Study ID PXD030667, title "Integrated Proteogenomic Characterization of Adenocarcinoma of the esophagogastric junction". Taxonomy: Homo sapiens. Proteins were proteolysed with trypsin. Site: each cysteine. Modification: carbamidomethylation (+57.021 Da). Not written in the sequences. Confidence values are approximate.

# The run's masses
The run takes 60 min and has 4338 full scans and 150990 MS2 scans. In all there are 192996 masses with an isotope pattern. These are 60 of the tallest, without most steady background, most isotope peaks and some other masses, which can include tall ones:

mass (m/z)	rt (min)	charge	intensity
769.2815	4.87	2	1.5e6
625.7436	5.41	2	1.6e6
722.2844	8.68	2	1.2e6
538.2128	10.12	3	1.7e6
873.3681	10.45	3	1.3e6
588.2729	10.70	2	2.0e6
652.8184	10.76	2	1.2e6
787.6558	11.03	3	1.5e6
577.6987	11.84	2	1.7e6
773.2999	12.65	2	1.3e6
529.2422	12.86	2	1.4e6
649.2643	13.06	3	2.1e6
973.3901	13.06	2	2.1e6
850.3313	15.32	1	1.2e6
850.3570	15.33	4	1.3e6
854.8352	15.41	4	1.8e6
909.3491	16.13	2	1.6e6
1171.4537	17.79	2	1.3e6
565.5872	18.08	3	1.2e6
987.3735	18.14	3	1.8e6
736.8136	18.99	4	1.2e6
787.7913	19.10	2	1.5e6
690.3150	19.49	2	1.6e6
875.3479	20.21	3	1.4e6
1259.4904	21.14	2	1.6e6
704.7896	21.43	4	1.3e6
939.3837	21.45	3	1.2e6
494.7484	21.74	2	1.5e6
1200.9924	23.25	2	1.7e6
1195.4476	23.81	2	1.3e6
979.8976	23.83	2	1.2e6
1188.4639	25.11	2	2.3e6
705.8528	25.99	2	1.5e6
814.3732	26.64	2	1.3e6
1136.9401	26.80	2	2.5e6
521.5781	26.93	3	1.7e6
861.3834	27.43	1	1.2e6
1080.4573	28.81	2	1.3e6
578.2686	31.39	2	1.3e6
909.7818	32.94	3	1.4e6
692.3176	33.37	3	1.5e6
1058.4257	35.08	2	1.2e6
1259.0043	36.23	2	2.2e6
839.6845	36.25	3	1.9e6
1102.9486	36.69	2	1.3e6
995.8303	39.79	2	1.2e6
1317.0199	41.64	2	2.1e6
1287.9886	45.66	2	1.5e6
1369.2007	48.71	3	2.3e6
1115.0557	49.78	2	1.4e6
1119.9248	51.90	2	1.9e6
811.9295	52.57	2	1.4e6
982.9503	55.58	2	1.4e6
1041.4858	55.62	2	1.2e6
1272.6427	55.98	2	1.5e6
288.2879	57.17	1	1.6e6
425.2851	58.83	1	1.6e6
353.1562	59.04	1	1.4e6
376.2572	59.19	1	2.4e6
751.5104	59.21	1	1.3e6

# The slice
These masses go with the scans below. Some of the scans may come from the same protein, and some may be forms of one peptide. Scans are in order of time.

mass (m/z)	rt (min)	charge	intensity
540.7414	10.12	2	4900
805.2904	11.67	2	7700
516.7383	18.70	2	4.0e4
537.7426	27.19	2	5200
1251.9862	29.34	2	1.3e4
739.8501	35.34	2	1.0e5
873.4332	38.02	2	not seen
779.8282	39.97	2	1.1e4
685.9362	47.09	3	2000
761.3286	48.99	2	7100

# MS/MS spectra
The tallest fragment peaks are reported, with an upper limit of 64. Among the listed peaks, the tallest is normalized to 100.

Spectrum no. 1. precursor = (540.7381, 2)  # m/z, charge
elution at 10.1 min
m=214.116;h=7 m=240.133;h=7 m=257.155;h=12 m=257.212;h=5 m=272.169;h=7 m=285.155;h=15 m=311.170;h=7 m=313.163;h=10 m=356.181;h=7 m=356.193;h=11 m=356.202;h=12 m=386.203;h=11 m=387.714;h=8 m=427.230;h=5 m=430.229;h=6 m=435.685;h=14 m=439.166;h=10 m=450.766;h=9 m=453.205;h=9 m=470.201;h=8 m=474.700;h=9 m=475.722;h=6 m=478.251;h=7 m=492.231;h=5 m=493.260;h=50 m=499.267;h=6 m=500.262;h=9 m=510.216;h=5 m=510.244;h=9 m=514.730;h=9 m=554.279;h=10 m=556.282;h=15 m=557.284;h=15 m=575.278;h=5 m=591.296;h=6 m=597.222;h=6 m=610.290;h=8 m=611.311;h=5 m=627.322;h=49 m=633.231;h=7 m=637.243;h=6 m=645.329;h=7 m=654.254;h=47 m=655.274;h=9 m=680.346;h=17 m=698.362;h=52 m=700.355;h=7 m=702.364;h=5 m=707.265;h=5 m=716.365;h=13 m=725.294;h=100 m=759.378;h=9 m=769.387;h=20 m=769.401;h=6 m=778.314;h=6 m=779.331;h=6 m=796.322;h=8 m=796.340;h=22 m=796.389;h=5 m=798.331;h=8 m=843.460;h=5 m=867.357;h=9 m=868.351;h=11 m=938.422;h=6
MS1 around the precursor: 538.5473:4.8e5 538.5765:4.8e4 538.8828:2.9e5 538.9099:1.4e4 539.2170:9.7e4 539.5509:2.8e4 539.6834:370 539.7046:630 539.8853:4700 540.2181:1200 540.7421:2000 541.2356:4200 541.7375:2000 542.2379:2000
Leading candidate: AAAAAAGSGT[+79.9663]PR [0.60]; else AAAAAAGS[+79.9663]GTPR [0.35]
Labelled peaks, assuming the first: b3 (214.116); y2 (272.169); b4 (285.155); b5 (356.193); b6 (427.230); y5-H3PO4 (499.267); y4 (510.216); y6-H3PO4 (556.282); b9-H2O (610.290); y7-H3PO4 (627.322); y6-NH3 (637.243); y6 (654.254); y8-H3PO4 (698.362); y7 (725.294); y9-H3PO4 (769.401); y8-H2O (778.314); y8 (796.340); y9 (867.357); y10 (938.422)

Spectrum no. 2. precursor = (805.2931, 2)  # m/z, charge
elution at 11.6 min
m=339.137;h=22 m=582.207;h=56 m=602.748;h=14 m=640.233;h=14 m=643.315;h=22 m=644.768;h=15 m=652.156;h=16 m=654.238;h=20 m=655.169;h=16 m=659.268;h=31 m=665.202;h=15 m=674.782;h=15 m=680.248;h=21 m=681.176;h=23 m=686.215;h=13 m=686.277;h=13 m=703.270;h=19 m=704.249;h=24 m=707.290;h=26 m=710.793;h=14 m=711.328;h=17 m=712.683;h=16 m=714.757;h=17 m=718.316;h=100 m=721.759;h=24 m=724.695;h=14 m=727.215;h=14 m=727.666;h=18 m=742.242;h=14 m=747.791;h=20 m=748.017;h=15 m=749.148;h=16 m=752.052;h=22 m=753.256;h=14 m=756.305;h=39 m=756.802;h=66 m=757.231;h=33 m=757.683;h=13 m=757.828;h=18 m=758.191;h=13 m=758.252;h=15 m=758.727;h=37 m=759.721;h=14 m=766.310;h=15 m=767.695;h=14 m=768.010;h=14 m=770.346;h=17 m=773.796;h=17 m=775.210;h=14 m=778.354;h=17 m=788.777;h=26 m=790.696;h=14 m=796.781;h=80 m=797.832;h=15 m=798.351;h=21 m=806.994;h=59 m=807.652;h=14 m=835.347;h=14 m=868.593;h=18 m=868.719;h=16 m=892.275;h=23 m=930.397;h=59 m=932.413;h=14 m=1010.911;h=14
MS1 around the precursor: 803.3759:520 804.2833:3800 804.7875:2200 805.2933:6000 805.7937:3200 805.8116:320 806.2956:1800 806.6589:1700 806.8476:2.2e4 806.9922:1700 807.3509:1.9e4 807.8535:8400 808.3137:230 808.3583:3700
Leading candidate: NHSCT[+79.9663]PDPEEESK [0.70]; else NHS[+79.9663]CTPDPEEESK [0.20]
Labelled peaks, assuming the first: b3 (339.137); b5-H3PO4 (582.207); y6 (718.316); precursor-H3PO4++ (756.305); precursor-H3PO4++ iso1 (756.802); precursor-NH3++ (796.781); b7 (892.275); y8 (930.397)

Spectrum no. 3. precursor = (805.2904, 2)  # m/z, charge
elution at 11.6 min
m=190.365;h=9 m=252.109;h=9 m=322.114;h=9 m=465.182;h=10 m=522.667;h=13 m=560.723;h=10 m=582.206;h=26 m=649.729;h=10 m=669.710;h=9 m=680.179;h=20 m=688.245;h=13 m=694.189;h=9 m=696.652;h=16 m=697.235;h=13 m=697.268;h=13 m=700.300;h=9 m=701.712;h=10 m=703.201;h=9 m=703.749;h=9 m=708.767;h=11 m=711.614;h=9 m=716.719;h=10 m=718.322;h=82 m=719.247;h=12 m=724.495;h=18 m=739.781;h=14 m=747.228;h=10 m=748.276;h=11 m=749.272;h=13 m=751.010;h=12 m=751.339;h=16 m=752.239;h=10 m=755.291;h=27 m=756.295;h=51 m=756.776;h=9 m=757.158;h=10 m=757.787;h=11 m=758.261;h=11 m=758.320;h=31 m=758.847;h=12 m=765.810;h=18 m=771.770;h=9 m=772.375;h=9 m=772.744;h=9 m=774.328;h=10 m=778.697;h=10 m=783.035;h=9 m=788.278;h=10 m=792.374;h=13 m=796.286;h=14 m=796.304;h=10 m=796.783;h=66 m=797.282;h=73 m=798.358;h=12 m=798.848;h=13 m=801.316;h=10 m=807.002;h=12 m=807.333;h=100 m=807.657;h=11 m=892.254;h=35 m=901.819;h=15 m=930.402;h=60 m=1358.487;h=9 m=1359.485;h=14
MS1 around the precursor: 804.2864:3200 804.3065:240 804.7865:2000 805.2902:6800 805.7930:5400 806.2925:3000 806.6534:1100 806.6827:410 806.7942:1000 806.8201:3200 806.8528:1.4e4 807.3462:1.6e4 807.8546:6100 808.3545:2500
Leading candidate: NHSCT[+79.9663]PDPEEESK [0.65]; else NHS[+79.9663]CTPDPEEESK [0.25]
Labelled peaks, assuming the first: b2 (252.109); b3-NH3 (322.114); b5-H3PO4 (582.206); b5 (680.179); int. PDPEEE (697.268); y6 (718.322); y12++ (748.276); precursor-H3PO4++ (756.295); precursor-H2O++ (796.286); precursor-NH3++ (796.783); precursor-NH3++ iso1 (797.282); b7 (892.254); y8 (930.402); y11 (1358.487); y11 iso1 (1359.485)

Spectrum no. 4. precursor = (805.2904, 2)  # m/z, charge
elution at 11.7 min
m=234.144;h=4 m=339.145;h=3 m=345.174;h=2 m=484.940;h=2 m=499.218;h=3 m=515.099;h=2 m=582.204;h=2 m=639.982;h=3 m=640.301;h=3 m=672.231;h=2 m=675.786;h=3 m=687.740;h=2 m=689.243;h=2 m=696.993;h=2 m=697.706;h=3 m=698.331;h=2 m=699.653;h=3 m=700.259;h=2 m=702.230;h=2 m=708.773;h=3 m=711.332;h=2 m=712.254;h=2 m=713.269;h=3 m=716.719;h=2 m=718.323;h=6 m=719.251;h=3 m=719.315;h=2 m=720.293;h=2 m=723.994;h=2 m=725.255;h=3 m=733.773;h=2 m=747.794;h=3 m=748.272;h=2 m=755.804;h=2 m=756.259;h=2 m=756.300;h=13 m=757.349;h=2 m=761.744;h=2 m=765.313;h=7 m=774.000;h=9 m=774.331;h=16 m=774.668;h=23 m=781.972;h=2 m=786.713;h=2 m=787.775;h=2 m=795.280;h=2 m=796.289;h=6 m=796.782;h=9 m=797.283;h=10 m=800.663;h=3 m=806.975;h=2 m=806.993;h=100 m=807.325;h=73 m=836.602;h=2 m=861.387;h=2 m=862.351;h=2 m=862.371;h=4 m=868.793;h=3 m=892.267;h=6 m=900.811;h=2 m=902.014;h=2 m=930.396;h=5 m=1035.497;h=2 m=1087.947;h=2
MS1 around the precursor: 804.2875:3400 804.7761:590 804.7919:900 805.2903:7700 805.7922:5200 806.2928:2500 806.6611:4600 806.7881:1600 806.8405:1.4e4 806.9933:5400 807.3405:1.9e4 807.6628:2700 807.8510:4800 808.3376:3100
Leading candidate: NHSCT[+79.9663]PDPEEESK [0.85]; else NHS[+79.9663]CTPDPEEESK [0.05]
Labelled peaks, assuming the first: y2 (234.144); b3 (339.145); y3-H2O (345.174); b5-H3PO4 (582.204); y6 (718.323); y12++ (748.272); precursor-H3PO4++ (756.300); precursor-H2O++ (796.289); precursor-NH3++ (796.782); precursor-NH3++ iso1 (797.283); b7 (892.267); y8 (930.396)

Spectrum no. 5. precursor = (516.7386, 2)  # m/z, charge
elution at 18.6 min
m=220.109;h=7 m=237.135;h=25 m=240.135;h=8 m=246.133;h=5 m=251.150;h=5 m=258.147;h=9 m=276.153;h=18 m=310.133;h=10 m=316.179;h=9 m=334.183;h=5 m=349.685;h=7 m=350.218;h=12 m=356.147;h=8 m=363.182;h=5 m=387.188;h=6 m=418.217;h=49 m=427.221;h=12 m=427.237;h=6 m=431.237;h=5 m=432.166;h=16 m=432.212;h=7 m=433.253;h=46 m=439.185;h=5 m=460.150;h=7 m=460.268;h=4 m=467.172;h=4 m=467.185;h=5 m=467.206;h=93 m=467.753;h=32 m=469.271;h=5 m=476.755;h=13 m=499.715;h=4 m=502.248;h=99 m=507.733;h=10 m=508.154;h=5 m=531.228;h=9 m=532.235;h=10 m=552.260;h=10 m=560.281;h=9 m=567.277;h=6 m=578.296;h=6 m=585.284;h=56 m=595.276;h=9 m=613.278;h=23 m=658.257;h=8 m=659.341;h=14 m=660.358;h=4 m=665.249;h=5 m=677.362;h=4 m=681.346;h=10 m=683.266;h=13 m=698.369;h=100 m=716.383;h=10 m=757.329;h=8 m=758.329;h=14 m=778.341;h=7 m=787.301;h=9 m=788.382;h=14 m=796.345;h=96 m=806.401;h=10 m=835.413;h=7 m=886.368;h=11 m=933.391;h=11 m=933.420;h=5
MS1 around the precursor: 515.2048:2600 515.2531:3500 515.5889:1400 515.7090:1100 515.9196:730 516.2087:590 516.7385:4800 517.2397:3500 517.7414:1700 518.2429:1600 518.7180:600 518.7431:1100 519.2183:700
Leading candidate: VHLT[+79.9663]PEEK [0.99]
Labelled peaks: b2 (237.135); int. HL (251.150); y2-H2O (258.147); y2 (276.153); y6-H3PO4++ (349.685); b3 (350.218); int. PEE (356.147); y3-H2O (387.188); y7-H3PO4++ (418.217); int. HLT[+79.9663] (432.166); b4-H3PO4 (433.253); y7++ (467.206); precursor-H3PO4++ (467.753); y4 (502.248); precursor-H2O++ (507.733); b4 (531.228); y5-H3PO4 (585.284); b6-H3PO4 (659.341); y5-H2O (665.249); y5 (683.266); y6-H3PO4 (698.369); b6 (757.329); y6-H2O (778.341); b7-H3PO4 (788.382); y6 (796.345); b7 (886.368); y7 (933.420)

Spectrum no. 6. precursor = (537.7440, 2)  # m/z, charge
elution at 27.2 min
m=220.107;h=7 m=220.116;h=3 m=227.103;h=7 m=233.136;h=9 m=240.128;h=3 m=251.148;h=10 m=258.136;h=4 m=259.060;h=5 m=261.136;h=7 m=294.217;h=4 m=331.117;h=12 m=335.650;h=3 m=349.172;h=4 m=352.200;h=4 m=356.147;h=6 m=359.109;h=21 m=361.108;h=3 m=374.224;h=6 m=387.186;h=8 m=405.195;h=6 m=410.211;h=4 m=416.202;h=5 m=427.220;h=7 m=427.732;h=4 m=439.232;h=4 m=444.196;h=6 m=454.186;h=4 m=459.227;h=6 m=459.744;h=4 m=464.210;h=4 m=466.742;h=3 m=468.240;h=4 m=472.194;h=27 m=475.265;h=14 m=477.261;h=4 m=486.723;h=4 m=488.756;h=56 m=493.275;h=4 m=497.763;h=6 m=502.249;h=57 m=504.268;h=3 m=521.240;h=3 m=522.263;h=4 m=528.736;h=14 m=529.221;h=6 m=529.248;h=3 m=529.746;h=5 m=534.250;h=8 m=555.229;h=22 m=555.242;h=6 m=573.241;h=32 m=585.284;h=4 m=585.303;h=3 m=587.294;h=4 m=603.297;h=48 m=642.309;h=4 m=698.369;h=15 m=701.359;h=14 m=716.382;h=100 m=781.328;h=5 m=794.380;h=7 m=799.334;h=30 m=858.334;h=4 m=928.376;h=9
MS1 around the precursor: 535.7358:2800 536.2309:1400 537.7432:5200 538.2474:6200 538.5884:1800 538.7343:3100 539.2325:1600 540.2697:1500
Relative to scan 5, this peptide measures about 42.01 Da heavier. The peaks in common include scan 5's y4. Moved by the same mass: that scan's b4 to 573.241, b6 to 799.334, b7 to 928.376.
Leading candidate: [+42.0106]-VHLT[+79.9663]PEEK [0.99]
Labelled peaks: int. PE (227.103); a2 (251.148); b2-H2O (261.136); b5++ (335.650); y3-H2O (387.186); y3 (405.195); b4-H3PO4 (475.265); precursor-H3PO4++ (488.756); y4 (502.249); precursor-H2O++ (528.736); b4-H2O (555.229); b4 (573.241); y5-H3PO4 (585.284); y6-H3PO4 (698.369); b6-H3PO4 (701.359); b6-H2O (781.328); b6 (799.334); b7 (928.376)

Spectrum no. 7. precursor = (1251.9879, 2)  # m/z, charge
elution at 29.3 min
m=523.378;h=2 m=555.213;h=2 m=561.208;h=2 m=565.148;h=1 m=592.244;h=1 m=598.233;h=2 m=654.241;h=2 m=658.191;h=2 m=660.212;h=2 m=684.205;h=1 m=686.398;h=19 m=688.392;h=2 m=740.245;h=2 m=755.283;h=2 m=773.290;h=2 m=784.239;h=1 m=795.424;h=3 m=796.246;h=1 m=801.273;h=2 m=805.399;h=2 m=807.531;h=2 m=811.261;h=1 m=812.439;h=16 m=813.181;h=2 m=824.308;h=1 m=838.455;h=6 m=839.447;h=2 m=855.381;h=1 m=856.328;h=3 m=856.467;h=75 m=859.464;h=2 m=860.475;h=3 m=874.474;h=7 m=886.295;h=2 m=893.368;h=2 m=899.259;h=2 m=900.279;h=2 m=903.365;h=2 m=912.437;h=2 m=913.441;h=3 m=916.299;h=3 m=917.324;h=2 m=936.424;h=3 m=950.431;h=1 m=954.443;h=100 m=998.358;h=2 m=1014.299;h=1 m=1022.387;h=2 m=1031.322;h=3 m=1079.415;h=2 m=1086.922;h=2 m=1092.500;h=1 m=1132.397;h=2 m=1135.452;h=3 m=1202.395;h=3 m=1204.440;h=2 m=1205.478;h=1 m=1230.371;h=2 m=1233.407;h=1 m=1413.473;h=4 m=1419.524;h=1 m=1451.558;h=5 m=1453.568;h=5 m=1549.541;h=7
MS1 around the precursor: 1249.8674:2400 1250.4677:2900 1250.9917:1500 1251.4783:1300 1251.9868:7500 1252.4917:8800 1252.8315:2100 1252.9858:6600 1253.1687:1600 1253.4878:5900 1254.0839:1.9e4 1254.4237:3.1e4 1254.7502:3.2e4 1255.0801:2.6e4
Leading candidate: no peptide assigned

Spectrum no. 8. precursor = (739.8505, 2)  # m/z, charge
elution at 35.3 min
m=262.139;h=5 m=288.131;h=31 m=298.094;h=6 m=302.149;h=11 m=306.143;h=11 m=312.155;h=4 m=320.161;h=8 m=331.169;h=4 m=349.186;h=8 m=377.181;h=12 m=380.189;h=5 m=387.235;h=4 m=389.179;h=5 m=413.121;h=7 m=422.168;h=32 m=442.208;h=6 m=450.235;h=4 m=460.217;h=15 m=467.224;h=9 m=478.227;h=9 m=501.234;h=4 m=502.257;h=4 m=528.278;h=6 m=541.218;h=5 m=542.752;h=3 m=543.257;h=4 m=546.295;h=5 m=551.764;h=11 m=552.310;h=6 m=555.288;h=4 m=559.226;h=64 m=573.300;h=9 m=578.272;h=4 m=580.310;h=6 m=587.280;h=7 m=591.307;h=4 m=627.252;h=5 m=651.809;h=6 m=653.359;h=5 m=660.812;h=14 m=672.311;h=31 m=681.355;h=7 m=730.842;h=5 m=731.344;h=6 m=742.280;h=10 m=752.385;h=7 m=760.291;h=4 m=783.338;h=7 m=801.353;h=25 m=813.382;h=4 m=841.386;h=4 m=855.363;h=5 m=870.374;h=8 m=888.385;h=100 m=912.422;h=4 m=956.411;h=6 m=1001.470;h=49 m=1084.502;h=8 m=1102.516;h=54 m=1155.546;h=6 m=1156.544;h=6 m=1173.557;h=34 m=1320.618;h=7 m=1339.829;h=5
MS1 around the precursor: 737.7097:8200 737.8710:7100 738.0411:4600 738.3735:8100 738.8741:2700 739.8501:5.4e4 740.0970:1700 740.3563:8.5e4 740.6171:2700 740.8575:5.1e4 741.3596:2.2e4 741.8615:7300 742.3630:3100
Leading candidate: GTFATLSELHCDK [0.99]
Labelled peaks: y2 (262.139); b3-H2O (288.131); int. HC (298.094); int. TFA-H2O (302.149); b3 (306.143); int. TFA (320.161); a4 (349.186); b4 (377.181); int. ELH (380.189); int. HCD (413.121); y3 (422.168); a5 (450.235); b5-H2O (460.217); int. SELH (467.224); b5 (478.227); y8++ (501.234); y4-H2O (541.218); y9-H2O++ (542.752); y9-H2O++ iso1 (543.257); y9++ (551.764); y4 (559.226); b6-H2O (573.300); y10-H2O++ (578.272); y10++ (587.280); b6 (591.307); y11-H2O++ (651.809); y11++ (660.812); y5 (672.311); precursor-H2O++ (730.842); precursor-H2O++ iso1 (731.344); y6-H2O (783.338); y6 (801.353); y7-H2O (870.374); y7 (888.385); y8 (1001.470); y9-H2O (1084.502); y9 (1102.516); y10-H2O (1155.546); y10-H2O iso1 (1156.544); y10 (1173.557); y11 (1320.618)

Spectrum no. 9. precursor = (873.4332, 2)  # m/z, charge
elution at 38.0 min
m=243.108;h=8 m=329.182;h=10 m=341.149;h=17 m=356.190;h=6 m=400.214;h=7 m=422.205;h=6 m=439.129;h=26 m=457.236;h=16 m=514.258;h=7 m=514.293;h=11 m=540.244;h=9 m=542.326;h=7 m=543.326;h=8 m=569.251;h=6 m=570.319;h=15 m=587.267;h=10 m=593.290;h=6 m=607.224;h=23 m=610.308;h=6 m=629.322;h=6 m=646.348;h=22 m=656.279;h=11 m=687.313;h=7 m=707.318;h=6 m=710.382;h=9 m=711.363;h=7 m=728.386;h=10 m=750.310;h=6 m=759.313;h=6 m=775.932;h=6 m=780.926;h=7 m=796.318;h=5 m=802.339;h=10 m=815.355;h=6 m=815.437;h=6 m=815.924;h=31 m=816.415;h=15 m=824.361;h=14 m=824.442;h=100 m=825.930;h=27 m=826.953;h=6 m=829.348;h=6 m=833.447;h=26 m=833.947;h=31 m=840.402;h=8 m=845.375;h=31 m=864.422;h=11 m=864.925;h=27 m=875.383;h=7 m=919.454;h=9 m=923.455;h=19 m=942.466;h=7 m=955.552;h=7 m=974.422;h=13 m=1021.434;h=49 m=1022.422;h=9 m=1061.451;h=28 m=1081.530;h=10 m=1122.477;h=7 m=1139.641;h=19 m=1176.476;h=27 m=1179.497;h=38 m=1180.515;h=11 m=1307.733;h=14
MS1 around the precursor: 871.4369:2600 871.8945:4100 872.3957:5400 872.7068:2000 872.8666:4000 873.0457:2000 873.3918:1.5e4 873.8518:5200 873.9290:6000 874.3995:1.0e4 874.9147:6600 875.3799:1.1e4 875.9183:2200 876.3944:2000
Leading candidate: DRS[+79.9663]PAPSPVLPSSSLR [0.90]
Labelled peaks: b3 (439.129); y11++ (570.319); b5 (607.224); y6-NH3 (629.322); y6 (646.348); y15++ (815.924); precursor-H3PO4++ (824.442); precursor-H2O++ (864.422); precursor-NH3++ (864.925); y9 (955.552); y11 (1139.641); y13 (1307.733)

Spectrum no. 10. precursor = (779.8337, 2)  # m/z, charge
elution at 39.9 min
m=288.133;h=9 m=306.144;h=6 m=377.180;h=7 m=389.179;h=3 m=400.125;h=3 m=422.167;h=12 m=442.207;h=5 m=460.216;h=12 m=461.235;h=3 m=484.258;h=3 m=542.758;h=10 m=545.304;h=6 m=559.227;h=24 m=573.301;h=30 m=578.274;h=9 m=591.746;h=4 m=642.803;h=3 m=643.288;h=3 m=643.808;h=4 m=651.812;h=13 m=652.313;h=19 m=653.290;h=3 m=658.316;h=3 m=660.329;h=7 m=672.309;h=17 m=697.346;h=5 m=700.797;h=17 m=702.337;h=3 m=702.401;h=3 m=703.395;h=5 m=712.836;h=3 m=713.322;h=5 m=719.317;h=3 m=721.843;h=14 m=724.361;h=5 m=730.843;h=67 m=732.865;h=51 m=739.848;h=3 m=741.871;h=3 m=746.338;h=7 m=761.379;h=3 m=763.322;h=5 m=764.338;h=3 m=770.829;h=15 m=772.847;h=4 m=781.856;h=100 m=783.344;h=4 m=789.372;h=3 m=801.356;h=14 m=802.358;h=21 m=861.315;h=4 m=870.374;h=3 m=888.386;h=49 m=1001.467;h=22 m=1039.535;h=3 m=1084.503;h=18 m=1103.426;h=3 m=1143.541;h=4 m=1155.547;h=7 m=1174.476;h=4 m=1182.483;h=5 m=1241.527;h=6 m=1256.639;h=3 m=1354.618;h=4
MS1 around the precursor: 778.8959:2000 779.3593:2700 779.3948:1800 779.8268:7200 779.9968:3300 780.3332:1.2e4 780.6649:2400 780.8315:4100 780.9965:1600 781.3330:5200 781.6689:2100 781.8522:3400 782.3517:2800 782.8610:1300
Against scan 8, this peptide measures about 79.97 Da heavier. The peaks in common include that scan's b3, b4, y3, y4, y5, y6, y7 and y8. Moved by the same mass, divided by the ion's charge: scan 8's y9 to 1182.483, y9++ to 591.746, y11++ to 700.797.
Leading candidate: GTFAT[+79.9663]LSELHCDK [0.99]
Labelled peaks: b3-H2O (288.133); b3 (306.144); b4 (377.180); int. FAT[+79.9663] (400.125); y3 (422.167); b5-H3PO4 (460.216); y9-H3PO4++ (542.758); y4 (559.227); b6-H3PO4 (573.301); y10-H3PO4++ (578.274); y9++ (591.746); y11-H3PO4++ (651.812); y11-H3PO4++ iso1 (652.313); b7-H3PO4 (660.329); y5 (672.309); y11++ (700.797); y12-H3PO4++ (702.337); precursor-H3PO4++ (730.843); precursor-H2O++ (770.829); y6-H2O (783.344); b8-H3PO4 (789.372); y6 (801.356); y7-H2O (870.374); y7 (888.386); y8 (1001.467); y9-H3PO4 (1084.503); y10-H3PO4 (1155.547); y9 (1182.483)

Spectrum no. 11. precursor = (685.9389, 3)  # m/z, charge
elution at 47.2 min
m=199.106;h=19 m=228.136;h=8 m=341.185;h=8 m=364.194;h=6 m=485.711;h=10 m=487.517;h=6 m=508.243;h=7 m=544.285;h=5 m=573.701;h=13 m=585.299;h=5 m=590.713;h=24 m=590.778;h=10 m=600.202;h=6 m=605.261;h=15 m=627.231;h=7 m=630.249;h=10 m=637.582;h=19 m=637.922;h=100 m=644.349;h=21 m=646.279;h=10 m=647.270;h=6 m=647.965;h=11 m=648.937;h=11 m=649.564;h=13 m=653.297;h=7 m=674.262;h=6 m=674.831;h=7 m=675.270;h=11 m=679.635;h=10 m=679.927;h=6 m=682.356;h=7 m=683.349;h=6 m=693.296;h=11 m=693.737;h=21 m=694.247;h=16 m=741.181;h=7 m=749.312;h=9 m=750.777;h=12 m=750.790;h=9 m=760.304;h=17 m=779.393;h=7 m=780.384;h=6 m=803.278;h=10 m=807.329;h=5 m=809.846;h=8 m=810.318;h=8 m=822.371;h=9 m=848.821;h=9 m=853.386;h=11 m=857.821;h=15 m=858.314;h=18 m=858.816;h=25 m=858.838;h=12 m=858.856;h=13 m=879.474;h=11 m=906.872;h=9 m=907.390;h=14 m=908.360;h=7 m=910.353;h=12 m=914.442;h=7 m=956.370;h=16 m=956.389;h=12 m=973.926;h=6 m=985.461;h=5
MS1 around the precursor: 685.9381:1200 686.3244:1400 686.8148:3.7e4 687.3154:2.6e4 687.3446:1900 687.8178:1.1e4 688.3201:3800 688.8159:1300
Leading candidate: MLDDYEEIS[+79.9663]AGDEGEFR [0.20]; else MLDDY[+79.9663]EEISAGDEGEFR [0.05]
Labelled peaks, assuming the first: y4 (508.243); precursor-H2O+++ (679.927); y14++ (848.821)

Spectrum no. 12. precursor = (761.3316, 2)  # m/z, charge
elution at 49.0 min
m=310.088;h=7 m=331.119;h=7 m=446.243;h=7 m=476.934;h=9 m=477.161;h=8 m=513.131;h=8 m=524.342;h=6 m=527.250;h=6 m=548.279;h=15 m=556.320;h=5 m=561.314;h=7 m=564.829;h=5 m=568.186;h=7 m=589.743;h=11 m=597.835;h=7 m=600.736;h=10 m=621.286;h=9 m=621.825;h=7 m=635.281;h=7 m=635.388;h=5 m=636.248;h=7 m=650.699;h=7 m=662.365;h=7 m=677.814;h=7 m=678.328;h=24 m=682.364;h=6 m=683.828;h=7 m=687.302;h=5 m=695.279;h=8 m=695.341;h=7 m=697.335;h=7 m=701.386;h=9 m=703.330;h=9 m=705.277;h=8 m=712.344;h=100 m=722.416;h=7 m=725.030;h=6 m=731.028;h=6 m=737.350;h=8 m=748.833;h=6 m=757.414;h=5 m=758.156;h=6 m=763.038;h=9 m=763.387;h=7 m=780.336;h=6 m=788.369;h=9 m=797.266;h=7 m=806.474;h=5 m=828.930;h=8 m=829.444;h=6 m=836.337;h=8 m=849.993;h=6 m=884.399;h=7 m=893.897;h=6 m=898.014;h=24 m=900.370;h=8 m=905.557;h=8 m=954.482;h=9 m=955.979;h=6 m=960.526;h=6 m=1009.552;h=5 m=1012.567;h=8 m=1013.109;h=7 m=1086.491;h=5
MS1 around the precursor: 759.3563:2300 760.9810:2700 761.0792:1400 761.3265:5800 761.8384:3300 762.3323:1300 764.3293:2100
Leading candidate: no confident match

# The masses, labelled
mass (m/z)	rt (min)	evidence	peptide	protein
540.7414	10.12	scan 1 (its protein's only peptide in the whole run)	AAAAAAGSGT[+79.9663]PR (site uncertain)	POLE4 (rests on one peptide)
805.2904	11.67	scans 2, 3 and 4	NHSCT[+79.9663]PDPEEESK (site uncertain)	CUL9
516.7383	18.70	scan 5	VHLT[+79.9663]PEEK	HBB (or a close relative)
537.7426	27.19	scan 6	[+42.0106]-VHLT[+79.9663]PEEK	HBB (or a close relative)
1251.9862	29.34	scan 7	no label	-
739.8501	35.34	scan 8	GTFATLSELHCDK	HBB (or a close relative)
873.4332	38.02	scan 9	DRS[+79.9663]PAPSPVLPSSSLR	CUL9
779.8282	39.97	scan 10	GTFAT[+79.9663]LSELHCDK	HBB (or a close relative)
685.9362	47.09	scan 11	MLDDYEEIS[+79.9663]AGDEGEFR (only a guess)	CUL9 (or a close relative), if the peptide is right
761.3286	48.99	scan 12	no label	-

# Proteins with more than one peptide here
- Scans 2, 3, 4 and 9: 2 peptides of Cullin-9 (CUL9, Q8IWT3). These scans cover residues 587-599 and 1455-1470 of its 2517 residues. Scan 11 may belong here too.
- Scans 5, 6, 8 and 10: 2 peptides of Hemoglobin subunit beta (HBB, P68871). These scans cover residues 2-9 and 84-96 of its 147 residues. 1 of the peptides could also come from a close relative.